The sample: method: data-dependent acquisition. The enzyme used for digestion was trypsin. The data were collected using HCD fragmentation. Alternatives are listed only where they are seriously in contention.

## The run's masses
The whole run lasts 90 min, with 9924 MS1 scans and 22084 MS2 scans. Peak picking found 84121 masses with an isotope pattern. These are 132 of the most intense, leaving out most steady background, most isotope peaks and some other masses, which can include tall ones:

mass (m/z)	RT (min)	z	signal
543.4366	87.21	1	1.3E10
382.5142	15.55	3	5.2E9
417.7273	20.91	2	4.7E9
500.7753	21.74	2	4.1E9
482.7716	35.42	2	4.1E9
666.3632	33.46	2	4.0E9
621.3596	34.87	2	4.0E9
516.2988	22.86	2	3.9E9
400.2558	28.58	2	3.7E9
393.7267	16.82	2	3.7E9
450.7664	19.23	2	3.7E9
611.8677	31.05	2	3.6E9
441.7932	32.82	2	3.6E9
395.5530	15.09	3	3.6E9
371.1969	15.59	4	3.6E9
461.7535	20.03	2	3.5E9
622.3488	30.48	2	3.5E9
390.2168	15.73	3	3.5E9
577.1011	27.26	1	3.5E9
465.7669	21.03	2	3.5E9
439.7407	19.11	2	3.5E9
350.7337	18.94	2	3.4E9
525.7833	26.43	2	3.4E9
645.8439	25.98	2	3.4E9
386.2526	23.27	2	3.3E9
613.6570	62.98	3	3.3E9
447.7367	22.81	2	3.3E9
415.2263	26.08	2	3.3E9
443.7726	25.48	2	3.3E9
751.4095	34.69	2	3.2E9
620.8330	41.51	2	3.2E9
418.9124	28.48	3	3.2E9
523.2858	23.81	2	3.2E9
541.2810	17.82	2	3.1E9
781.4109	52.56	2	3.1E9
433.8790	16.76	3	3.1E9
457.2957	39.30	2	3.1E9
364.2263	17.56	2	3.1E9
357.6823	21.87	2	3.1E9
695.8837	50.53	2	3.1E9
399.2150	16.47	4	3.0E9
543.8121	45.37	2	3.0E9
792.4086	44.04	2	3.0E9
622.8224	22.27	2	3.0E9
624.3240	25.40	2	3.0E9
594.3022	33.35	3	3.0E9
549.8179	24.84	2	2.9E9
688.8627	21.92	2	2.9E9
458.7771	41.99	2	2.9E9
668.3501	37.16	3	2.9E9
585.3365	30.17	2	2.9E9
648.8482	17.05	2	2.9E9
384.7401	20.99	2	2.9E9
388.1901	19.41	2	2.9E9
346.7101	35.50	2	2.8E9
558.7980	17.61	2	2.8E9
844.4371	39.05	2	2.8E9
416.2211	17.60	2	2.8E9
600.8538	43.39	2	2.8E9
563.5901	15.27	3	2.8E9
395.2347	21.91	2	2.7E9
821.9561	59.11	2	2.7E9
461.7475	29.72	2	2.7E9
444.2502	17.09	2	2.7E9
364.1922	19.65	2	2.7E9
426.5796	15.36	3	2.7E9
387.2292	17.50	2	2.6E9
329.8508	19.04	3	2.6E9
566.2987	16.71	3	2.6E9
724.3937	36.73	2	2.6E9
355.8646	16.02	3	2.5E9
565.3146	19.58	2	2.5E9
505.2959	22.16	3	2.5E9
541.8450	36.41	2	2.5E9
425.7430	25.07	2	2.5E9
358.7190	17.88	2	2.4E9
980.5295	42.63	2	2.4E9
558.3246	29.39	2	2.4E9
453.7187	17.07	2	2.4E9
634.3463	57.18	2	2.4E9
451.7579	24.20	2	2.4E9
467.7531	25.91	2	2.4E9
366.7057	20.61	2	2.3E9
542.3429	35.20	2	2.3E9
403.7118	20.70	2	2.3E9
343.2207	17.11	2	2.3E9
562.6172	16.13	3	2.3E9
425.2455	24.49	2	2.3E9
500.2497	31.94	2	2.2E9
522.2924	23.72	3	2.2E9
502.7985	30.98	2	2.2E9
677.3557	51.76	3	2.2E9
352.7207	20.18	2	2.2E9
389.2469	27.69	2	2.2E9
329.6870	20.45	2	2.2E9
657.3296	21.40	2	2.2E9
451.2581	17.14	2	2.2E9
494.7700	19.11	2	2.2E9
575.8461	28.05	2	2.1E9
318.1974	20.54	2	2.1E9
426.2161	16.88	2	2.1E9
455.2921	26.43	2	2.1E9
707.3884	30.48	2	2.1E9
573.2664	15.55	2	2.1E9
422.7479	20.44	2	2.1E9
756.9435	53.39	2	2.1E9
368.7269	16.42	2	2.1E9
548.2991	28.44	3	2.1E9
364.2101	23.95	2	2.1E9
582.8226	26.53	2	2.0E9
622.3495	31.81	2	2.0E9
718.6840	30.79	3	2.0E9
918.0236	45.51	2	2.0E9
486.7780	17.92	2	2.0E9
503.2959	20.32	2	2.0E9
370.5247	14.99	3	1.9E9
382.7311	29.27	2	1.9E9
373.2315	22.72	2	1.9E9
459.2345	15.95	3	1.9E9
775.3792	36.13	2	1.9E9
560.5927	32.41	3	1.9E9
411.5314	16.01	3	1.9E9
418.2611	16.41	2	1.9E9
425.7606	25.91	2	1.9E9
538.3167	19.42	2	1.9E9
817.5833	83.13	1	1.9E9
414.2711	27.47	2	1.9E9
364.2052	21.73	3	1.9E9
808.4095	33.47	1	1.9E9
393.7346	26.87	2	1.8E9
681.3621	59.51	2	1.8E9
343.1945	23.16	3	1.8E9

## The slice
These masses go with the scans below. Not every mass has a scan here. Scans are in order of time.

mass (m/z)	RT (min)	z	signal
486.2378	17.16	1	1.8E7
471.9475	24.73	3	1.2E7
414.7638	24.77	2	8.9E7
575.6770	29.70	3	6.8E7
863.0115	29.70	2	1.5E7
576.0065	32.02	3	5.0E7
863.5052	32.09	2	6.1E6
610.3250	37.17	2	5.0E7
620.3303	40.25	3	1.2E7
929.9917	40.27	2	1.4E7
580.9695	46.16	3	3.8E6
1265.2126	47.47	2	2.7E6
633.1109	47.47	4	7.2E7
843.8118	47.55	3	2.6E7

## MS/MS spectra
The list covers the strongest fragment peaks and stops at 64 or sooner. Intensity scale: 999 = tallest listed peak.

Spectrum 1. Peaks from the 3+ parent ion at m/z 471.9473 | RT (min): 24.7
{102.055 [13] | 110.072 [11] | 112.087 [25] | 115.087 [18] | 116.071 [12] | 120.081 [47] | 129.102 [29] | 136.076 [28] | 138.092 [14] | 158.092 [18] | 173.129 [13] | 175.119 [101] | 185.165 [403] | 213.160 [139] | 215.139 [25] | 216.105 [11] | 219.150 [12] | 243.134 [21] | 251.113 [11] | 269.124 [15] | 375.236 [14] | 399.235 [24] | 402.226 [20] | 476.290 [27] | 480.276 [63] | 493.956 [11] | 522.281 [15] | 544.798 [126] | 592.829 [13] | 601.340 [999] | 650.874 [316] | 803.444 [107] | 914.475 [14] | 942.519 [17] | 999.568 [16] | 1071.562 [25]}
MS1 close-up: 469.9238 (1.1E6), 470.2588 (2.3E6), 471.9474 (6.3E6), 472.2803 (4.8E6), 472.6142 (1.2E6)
Peptide: IVLGGLTAKQ(deam)WAR
How sure: fair, 65%
Other contenders: other (speculative, 35%)
Ions assigned:
| m/z | ion |
|---|---|
| 112.087 | Imm-R-NH3 |
| 158.092 | y1-NH3 |
| 175.119 | y1 |
| 185.165 | a2 |
| 213.160 | b2 |
| 215.139 | int LT |
| 544.798 | y10++ |
| 592.829 | y11-NH3++ |
| 601.340 | y11++ |
| 650.874 | y12++ |
| 1071.562 | y10-NH3 |

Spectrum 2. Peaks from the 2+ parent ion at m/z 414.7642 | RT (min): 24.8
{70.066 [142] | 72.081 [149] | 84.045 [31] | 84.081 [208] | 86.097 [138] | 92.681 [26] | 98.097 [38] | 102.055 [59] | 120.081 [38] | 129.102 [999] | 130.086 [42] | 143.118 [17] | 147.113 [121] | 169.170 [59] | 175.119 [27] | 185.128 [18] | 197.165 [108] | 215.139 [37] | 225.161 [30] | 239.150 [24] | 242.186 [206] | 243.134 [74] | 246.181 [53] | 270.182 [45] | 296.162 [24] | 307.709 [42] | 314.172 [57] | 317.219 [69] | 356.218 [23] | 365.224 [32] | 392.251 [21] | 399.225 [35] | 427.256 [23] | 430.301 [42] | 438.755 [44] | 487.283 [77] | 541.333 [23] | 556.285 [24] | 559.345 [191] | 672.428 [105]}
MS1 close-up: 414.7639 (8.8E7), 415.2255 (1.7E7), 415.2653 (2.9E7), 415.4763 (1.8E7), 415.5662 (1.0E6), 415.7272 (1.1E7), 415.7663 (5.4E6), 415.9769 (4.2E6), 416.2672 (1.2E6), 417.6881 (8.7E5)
Peptide: (cam)-VIEIAVK
How sure: fair, 70%
Other contenders: other (speculative, 30%)
Ions assigned:
| m/z | ion |
|---|---|
| 72.081 | Imm-V |
| 84.045 | Imm-E-H2O |
| 84.081 | Imm-K-NH3 |
| 86.097 | Imm-L/I |
| 102.055 | Imm-E |
| 129.102 | a1 |
| 130.086 | y1-NH3 |
| 147.113 | y1 |
| 185.128 | int IA |
| 215.139 | int IE-CO |
| 242.186 | a2 |
| 243.134 | int IE |
| 246.181 | y2 |
| 270.182 | b2 |
| 296.162 | int EIA-H2O |
| 314.172 | int EIA |
| 317.219 | y3 |
| 356.218 | int IEI |
| 399.225 | b3 |
| 427.256 | int IEIA |
| 430.301 | y4 |
| 541.333 | y5-H2O |
| 559.345 | y5 |
| 672.428 | y6 |

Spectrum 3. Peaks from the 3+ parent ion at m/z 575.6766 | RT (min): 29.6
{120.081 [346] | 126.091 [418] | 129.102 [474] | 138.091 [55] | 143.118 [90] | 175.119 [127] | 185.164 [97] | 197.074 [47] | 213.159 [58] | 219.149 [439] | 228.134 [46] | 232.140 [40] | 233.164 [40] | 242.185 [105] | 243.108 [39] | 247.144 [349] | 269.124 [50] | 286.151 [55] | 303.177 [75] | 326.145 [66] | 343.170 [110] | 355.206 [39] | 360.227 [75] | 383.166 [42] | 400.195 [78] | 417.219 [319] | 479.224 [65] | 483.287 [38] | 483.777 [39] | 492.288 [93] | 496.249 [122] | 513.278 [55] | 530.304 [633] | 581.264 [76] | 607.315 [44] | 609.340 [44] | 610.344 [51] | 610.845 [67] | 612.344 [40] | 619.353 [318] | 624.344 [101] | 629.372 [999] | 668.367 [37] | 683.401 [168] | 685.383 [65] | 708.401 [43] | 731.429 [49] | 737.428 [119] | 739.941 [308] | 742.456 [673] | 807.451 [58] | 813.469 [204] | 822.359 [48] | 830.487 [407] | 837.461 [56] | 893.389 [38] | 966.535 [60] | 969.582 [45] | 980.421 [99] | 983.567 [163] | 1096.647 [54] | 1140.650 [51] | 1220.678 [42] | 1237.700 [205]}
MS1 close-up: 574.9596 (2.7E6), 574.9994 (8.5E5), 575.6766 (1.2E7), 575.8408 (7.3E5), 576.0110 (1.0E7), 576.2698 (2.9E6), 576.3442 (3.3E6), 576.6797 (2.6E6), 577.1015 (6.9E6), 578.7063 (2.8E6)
Peptide: VFIKPGNGK(ac)IVINQR
How sure: good, 90%
Ions assigned:
| m/z | ion |
|---|---|
| 120.081 | Imm-F |
| 126.091 | Imm-K(ac)-NH3 |
| 143.118 | Imm-K(ac) |
| 175.119 | y1 |
| 185.164 | int IV-CO |
| 213.159 | int IV |
| 219.149 | a2 |
| 228.134 | int GK(ac) |
| 242.185 | int IK |
| 243.108 | int NQ |
| 247.144 | b2 |
| 269.124 | int PGN |
| 286.151 | y2-NH3 |
| 303.177 | y2 |
| 326.145 | int PGNG |
| 360.227 | b3 |
| 400.195 | y3-NH3 |
| 417.219 | y3 |
| 483.777 | b9-NH3++ |
| 492.288 | b9++ |
| 496.249 | int PGNGK(ac) |
| 513.278 | y4-NH3 |
| 530.304 | y4 |
| 610.845 | y11-NH3++ |
| 612.344 | y5-NH3 |
| 619.353 | y11++ |
| 629.372 | y5 |
| 683.401 | y12++ |
| 731.429 | y13-NH3++ |
| 739.941 | y13++ |
| 742.456 | y6 |
| 966.535 | b9-NH3 |
| 969.582 | y8 |
| 983.567 | b9 |
| 1096.647 | b10 |
| 1140.650 | y10 |
| 1220.678 | y11-NH3 |
| 1237.700 | y11 |

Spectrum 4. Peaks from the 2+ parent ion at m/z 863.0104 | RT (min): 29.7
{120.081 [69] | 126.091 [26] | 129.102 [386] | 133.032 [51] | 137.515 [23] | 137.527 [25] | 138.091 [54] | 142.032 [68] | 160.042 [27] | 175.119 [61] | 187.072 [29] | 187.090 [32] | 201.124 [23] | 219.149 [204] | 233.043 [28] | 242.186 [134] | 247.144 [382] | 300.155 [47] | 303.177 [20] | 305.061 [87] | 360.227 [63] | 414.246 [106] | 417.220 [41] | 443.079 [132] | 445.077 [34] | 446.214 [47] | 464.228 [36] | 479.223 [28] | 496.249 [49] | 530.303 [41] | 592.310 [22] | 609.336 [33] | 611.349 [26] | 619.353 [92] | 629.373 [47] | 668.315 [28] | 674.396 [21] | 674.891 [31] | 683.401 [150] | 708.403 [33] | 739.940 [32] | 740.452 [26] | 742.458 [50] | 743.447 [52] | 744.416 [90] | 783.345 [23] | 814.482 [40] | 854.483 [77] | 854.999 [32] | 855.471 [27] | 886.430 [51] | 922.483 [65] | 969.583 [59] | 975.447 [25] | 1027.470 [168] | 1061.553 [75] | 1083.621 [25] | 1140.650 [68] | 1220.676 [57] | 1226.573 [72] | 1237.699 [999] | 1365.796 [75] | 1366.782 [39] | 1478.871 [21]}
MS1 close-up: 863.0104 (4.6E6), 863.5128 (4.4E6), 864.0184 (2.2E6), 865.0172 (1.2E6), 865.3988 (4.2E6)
Peptide: VFIKPGNGK(ac)IVINQR
How sure: tentative, 40%
Other contenders: other (tentative, 60%)
Ions assigned:
| m/z | ion |
|---|---|
| 120.081 | Imm-F |
| 126.091 | Imm-K(ac)-NH3 |
| 175.119 | y1 |
| 219.149 | a2 |
| 242.186 | int IK |
| 247.144 | b2 |
| 303.177 | y2 |
| 360.227 | b3 |
| 417.220 | y3 |
| 496.249 | int PGNGK(ac) |
| 530.303 | y4 |
| 609.336 | int PGNGK(ac)I |
| 619.353 | y11++ |
| 629.373 | y5 |
| 674.891 | y12-NH3++ |
| 683.401 | y12++ |
| 739.940 | y13++ |
| 742.458 | y6 |
| 969.583 | y8 |
| 1083.621 | y9 |
| 1140.650 | y10 |
| 1220.676 | y11-NH3 |
| 1237.699 | y11 |
| 1365.796 | y12 |
| 1478.871 | y13 |

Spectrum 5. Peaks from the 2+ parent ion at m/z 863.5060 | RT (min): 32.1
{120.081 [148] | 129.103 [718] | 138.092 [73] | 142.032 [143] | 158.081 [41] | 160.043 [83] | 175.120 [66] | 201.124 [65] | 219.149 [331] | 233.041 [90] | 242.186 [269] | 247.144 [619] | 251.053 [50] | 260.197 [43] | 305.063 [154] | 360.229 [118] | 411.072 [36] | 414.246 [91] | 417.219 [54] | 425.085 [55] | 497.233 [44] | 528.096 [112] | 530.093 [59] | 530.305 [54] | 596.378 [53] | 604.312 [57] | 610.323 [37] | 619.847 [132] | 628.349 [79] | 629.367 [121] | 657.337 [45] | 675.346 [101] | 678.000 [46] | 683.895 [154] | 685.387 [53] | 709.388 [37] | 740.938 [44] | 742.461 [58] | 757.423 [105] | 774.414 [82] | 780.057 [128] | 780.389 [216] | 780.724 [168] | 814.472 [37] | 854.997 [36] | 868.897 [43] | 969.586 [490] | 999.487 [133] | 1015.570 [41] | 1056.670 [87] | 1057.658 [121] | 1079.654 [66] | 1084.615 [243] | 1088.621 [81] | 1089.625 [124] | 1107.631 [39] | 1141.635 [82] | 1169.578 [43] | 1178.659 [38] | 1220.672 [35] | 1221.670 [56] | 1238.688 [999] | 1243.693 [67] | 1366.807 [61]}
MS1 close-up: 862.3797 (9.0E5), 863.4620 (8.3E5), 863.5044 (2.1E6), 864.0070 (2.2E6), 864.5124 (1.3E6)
Against scan 3, this peptide measures about 0.99 Da heavier. Recurring here: scan 3's b2, b3, y1, y3, y4, y5 and y6. Shifted by that mass, divided by the ion's charge: scan 3's y10 to 1141.635, y11 to 1238.688, y11++ to 619.847, y12++ to 683.895.
Peptide: VFIKPGNGK(carb)IVINQR
How sure: fair, 75%
Other contenders: other (speculative, 25%)
Ions assigned:
| m/z | ion |
|---|---|
| 120.081 | Imm-F |
| 175.120 | y1 |
| 219.149 | a2 |
| 242.186 | int IK |
| 247.144 | b2 |
| 360.229 | b3 |
| 417.219 | y3 |
| 530.305 | y4 |
| 619.847 | y11++ |
| 629.367 | y5 |
| 683.895 | y12++ |
| 742.461 | y6 |
| 854.997 | precursor-NH3++ |
| 1079.654 | b10-H2O |
| 1084.615 | y9 |
| 1141.635 | y10 |
| 1221.670 | y11-NH3 |
| 1238.688 | y11 |
| 1366.807 | y12 |

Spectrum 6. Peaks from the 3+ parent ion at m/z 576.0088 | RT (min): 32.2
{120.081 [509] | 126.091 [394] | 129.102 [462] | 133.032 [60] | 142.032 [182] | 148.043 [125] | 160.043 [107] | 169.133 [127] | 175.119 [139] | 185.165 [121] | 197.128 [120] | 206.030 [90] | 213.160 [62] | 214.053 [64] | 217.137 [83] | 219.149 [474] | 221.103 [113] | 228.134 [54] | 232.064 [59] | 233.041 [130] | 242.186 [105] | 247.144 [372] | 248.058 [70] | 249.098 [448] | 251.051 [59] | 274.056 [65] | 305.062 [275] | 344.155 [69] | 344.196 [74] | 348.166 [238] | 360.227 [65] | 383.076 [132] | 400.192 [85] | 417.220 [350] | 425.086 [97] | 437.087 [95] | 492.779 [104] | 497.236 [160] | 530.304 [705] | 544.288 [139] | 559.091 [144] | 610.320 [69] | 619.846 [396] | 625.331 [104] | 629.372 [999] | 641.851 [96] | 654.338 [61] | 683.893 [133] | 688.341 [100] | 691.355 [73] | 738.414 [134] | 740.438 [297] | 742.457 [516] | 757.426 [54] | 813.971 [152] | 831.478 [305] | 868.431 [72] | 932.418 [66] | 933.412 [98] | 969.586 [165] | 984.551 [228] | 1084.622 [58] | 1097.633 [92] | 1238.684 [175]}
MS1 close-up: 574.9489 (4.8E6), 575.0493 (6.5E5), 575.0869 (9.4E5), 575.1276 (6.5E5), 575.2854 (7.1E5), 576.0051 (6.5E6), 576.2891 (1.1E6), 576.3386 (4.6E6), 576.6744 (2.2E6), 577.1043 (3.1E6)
Against scan 3, the neutral mass is about 1.00 Da heavier. Shared peaks include that scan's b2, b3, y1, y3, y4, y5 and y6. Shifted by that mass, divided by the ion's charge: scan 3's b9 to 984.551, b9++ to 492.779, b10 to 1097.633, y11 to 1238.684, y11++ to 619.846.
Peptide: VFIKPGNGK(carb)IVINQR
How sure: good, 85%
Other contenders: other (speculative, 15%)
Ions assigned:
| m/z | ion |
|---|---|
| 120.081 | Imm-F |
| 175.119 | y1 |
| 185.165 | int IV-CO |
| 213.160 | int IV |
| 219.149 | a2 |
| 228.134 | int IN |
| 242.186 | int IK |
| 247.144 | b2 |
| 360.227 | b3 |
| 400.192 | y3-NH3 |
| 417.220 | y3 |
| 492.779 | b9++ |
| 530.304 | y4 |
| 619.846 | y11++ |
| 629.372 | y5 |
| 683.893 | y12++ |
| 740.438 | y13++ |
| 742.457 | y6 |
| 813.971 | y14++ |
| 984.551 | b9 |
| 1084.622 | y9 |
| 1097.633 | b10 |
| 1238.684 | y11 |

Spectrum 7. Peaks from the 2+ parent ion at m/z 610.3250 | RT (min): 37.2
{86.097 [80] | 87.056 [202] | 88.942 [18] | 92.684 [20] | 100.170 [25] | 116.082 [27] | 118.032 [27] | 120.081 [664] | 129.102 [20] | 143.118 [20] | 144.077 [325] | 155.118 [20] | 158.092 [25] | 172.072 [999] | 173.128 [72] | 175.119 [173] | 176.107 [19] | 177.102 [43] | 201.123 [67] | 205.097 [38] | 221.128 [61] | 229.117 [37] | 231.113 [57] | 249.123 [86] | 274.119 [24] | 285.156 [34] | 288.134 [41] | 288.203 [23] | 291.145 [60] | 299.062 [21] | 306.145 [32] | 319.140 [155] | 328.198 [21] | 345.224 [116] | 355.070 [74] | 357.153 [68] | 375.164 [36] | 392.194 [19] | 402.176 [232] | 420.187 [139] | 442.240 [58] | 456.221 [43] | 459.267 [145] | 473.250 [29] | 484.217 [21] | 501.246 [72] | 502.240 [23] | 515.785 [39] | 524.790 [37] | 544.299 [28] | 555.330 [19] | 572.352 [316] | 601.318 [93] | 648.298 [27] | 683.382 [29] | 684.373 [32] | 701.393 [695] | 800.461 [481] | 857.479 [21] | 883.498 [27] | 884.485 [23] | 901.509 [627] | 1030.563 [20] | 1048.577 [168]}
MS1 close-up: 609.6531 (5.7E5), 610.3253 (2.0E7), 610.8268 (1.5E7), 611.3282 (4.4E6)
Peptide: (cam)-GGFTVELNGIR
How sure: fair, 75%
Other contenders: other (speculative, 25%)
Ions assigned:
| m/z | ion |
|---|---|
| 86.097 | Imm-L/I |
| 87.056 | a1 |
| 120.081 | Imm-F |
| 144.077 | a2 |
| 158.092 | y1-NH3 |
| 172.072 | b2 |
| 173.128 | int TV-CO |
| 175.119 | y1 |
| 177.102 | int GF-CO |
| 201.123 | int TV |
| 205.097 | int GF |
| 221.128 | int FT-CO |
| 229.117 | int VE |
| 231.113 | int FT-H2O |
| 249.123 | int FT |
| 285.156 | int LNG |
| 288.134 | int GFT-H2O |
| 288.203 | y2 |
| 291.145 | a3 |
| 306.145 | int GFT |
| 319.140 | b3 |
| 328.198 | y3-NH3 |
| 345.224 | y3 |
| 392.194 | a4 |
| 402.176 | b4-H2O |
| 420.187 | b4 |
| 442.240 | y4-NH3 |
| 459.267 | y4 |
| 501.246 | b5-H2O |
| 515.785 | y9-H2O++ |
| 524.790 | y9++ |
| 544.299 | y10-H2O++ |
| 555.330 | y5-NH3 |
| 572.352 | y5 |
| 601.318 | precursor-H2O++ |
| 648.298 | b6 |
| 683.382 | y6-H2O |
| 684.373 | y6-NH3 |
| 701.393 | y6 |
| 800.461 | y7 |
| 883.498 | y8-H2O |
| 884.485 | y8-NH3 |
| 901.509 | y8 |
| 1030.563 | y9-H2O |
| 1048.577 | y9 |

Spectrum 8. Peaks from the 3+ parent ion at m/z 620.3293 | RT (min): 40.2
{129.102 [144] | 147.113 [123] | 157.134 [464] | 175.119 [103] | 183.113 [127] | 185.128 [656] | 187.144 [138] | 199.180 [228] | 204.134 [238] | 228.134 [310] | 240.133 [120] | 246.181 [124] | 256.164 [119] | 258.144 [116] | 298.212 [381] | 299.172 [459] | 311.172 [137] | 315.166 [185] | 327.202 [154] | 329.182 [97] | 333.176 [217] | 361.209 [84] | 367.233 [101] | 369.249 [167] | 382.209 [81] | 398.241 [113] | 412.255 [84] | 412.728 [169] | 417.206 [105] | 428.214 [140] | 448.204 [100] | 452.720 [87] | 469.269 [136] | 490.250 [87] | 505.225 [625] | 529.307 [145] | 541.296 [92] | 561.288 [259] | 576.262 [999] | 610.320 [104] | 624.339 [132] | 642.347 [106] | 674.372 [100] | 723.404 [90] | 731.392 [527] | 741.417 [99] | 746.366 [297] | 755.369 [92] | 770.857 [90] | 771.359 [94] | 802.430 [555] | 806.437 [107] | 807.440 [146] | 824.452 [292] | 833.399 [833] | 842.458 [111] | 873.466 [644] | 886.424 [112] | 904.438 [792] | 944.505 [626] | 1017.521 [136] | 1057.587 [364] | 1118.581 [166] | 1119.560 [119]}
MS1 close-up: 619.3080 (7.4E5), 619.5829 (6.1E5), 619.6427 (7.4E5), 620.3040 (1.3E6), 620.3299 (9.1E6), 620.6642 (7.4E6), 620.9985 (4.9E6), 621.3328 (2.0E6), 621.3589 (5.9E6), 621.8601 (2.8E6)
Peptide: INALETVTIASK(ac)AGDEGK
How sure: good, 90%
Ions assigned:
| m/z | ion |
|---|---|
| 129.102 | y1-H2O |
| 147.113 | y1 |
| 157.134 | int AL-CO |
| 185.128 | int AL |
| 204.134 | y2 |
| 228.134 | b2 |
| 240.133 | int SK(ac)-H2O |
| 258.144 | int SK(ac) |
| 299.172 | b3 |
| 311.172 | int ASK(ac)-H2O |
| 315.166 | y3-H2O |
| 329.182 | int ASK(ac) |
| 333.176 | y3 |
| 412.255 | b4 |
| 417.206 | y8++ |
| 428.214 | int NALE |
| 448.204 | y4 |
| 452.720 | y9++ |
| 505.225 | y5 |
| 541.296 | b5 |
| 576.262 | y6 |
| 624.339 | b6-H2O |
| 642.347 | b6 |
| 723.404 | b7-H2O |
| 741.417 | b7 |
| 746.366 | y7 |
| 824.452 | b8-H2O |
| 833.399 | y8 |
| 842.458 | b8 |
| 886.424 | y9-H2O |
| 904.438 | y9 |
| 1017.521 | y10 |

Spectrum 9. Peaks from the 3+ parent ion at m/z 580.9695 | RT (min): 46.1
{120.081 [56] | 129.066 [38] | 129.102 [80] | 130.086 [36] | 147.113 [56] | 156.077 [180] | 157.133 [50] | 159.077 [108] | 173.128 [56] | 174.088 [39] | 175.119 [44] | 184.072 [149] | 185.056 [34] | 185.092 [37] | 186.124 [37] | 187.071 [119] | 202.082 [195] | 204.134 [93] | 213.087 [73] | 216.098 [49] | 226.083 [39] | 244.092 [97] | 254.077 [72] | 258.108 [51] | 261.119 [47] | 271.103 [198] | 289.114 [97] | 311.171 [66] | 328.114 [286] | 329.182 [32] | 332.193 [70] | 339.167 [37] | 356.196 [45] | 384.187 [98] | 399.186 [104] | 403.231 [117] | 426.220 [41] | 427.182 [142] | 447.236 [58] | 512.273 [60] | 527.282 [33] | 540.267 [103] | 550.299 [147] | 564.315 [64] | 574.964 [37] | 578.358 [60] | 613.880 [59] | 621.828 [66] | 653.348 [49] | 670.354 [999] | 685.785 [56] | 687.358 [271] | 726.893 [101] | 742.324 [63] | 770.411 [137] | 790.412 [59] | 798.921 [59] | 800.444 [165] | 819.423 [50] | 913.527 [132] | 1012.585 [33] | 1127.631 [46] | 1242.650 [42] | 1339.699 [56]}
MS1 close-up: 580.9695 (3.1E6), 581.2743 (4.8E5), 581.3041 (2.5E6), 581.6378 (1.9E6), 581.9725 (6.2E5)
Peptide: (cam)-SGSLPDDVLLHFAGAGK
How sure: good, 85%
Other contenders: other (speculative, 15%)
Ions assigned:
| m/z | ion |
|---|---|
| 120.081 | Imm-F |
| 129.066 | int AG |
| 129.102 | y1-H2O |
| 130.086 | y1-NH3 |
| 147.113 | y1 |
| 174.088 | a2 |
| 184.072 | b2-H2O |
| 185.092 | int PD-CO |
| 186.124 | y2-H2O |
| 202.082 | b2 |
| 204.134 | y2 |
| 213.087 | int PD |
| 261.119 | a3 |
| 271.103 | b3-H2O |
| 289.114 | b3 |
| 328.114 | int PDD |
| 332.193 | y4 |
| 384.187 | b4-H2O |
| 403.231 | y5 |
| 427.182 | int PDDV |
| 540.267 | int PDDVL |
| 550.299 | y6 |
| 564.315 | y11++ |
| 574.964 | precursor-H2O+++ |
| 621.828 | y12++ |
| 653.348 | int PDDVLL |
| 670.354 | y13++ |
| 687.358 | y7 |
| 726.893 | y14++ |
| 770.411 | y15++ |
| 790.412 | y16-NH3++ |
| 798.921 | y16++ |
| 800.444 | y8 |
| 913.527 | y9 |
| 1012.585 | y10 |
| 1127.631 | y11 |
| 1242.650 | y12 |
| 1339.699 | y13 |

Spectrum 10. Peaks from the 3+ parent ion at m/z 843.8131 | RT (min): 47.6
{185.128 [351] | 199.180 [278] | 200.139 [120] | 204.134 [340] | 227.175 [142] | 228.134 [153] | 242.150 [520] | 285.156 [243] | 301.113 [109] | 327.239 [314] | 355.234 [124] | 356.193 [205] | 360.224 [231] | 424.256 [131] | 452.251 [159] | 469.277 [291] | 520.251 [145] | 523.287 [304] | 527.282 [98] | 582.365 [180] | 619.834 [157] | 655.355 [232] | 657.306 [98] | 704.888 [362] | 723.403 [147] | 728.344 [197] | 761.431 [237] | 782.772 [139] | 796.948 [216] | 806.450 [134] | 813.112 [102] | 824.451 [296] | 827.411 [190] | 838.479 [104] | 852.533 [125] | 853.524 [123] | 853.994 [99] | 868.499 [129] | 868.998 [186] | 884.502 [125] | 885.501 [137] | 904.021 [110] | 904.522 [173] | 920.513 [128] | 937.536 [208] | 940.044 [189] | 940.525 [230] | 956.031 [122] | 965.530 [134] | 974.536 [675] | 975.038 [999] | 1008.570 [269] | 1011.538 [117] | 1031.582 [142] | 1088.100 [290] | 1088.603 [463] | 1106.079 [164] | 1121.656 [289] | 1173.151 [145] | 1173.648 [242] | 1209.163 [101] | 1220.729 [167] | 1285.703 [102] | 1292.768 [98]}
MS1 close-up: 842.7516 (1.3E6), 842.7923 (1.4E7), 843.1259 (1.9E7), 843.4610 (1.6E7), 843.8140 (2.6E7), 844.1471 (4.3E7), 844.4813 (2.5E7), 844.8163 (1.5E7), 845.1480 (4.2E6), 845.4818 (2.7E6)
Peptide: IAGINIPDHK(ac)HAVIALTSIYGVGK
How sure: good, 85%
Other contenders: other (speculative, 15%)
Ions assigned:
| m/z | ion |
|---|---|
| 185.128 | b2 |
| 200.139 | int IN-CO |
| 204.134 | y2 |
| 228.134 | int IN |
| 242.150 | b3 |
| 285.156 | int GIN |
| 327.239 | a4 |
| 355.234 | b4 |
| 356.193 | int AGIN |
| 360.224 | y4 |
| 452.251 | b5-NH3 |
| 469.277 | b5 |
| 520.251 | int PDHK(ac) |
| 523.287 | y5 |
| 582.365 | b6 |
| 619.834 | b11++ |
| 655.355 | b12++ |
| 657.306 | int PDHK(ac)H |
| 704.888 | b13++ |
| 723.403 | y7 |
| 728.344 | int PDHK(ac)HA |
| 761.431 | b14++ |
| 796.948 | b15++ |
| 824.451 | y8 |
| 868.499 | y16++ |
| 868.998 | y16++ iso1 |
| 904.021 | b17++ |
| 904.522 | b17++ iso1 |
| 920.513 | y9-NH3 |
| 937.536 | y9 |
| 965.530 | y18-H2O++ |
| 974.536 | y18++ |
| 975.038 | y18++ iso1 |
| 1008.570 | y10 |
| 1088.100 | y20++ |
| 1088.603 | y20++ iso1 |
| 1121.656 | y11 |
| 1173.151 | y22++ |
| 1173.648 | y22++ iso1 |
| 1220.729 | y12 |

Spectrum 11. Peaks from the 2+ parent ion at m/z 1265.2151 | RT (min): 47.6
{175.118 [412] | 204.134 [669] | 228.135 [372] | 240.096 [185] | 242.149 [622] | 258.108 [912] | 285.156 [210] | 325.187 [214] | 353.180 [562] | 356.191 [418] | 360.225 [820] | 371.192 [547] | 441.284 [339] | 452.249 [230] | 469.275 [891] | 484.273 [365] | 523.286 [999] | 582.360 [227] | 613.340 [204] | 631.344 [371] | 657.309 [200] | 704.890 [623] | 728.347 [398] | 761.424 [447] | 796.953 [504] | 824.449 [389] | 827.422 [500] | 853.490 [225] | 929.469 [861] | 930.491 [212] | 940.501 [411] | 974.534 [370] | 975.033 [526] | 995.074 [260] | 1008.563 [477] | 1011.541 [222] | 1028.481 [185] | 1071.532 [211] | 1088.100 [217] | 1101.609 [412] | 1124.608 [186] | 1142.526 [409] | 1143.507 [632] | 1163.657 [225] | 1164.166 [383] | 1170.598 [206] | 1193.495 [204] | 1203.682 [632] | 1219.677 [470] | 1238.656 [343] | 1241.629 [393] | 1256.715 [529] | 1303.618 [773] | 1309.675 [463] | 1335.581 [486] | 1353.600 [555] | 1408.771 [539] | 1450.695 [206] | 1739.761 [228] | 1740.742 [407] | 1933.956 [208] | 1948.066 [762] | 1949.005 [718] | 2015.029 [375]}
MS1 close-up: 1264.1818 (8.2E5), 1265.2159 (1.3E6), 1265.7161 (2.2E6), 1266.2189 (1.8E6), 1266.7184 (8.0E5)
The same neutral mass as scan 10, at another charge and at about the same time. Shared peaks include scan 10's b15++, y2, y4, y5, y8, y10, y18++ and y20++.
Peptide: IAGINIPDHK(ac)HAVIALTSIYGVGK
How sure: good, 85%
Other contenders: other (speculative, 15%)
Ions assigned:
| m/z | ion |
|---|---|
| 204.134 | y2 |
| 228.135 | int IN |
| 242.149 | b3 |
| 285.156 | int GIN |
| 325.187 | int NIP |
| 356.191 | int AGIN |
| 360.225 | y4 |
| 441.284 | a5 |
| 452.249 | b5-NH3 |
| 469.275 | b5 |
| 523.286 | y5 |
| 582.360 | b6 |
| 657.309 | int PDHK(ac)H |
| 704.890 | b13++ |
| 728.347 | int PDHK(ac)HA |
| 761.424 | b14++ |
| 796.953 | b15++ |
| 824.449 | y8 |
| 853.490 | b16++ |
| 974.534 | y18++ |
| 975.033 | y18++ iso1 |
| 995.074 | b19-H2O++ |
| 1008.563 | y10 |
| 1088.100 | y20++ |
| 1101.609 | b10 |
| 1163.657 | b22++ |
| 1164.166 | y22-H2O++ |
| 1203.682 | y12-NH3 |
| 1238.656 | b11 |
| 1256.715 | precursor-NH3++ |
| 1408.771 | b13 |
| 1948.066 | y18 |

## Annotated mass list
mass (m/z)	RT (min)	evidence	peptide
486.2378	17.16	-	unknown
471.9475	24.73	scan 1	IVLGGLTAKQ(deam)WAR (uncertain)
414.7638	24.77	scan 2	(cam)-VIEIAVK (uncertain)
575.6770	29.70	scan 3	VFIKPGNGK(ac)IVINQR
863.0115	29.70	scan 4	VFIKPGNGK(ac)IVINQR (only a guess)
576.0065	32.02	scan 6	VFIKPGNGK(carb)IVINQR
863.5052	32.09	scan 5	VFIKPGNGK(carb)IVINQR (uncertain)
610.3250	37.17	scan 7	(cam)-GGFTVELNGIR (uncertain)
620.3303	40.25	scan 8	INALETVTIASK(ac)AGDEGK
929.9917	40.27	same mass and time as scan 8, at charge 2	INALETVTIASK(ac)AGDEGK
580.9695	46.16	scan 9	(cam)-SGSLPDDVLLHFAGAGK
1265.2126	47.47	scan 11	IAGINIPDHK(ac)HAVIALTSIYGVGK
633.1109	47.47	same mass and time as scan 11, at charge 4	IAGINIPDHK(ac)HAVIALTSIYGVGK
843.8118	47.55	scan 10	IAGINIPDHK(ac)HAVIALTSIYGVGK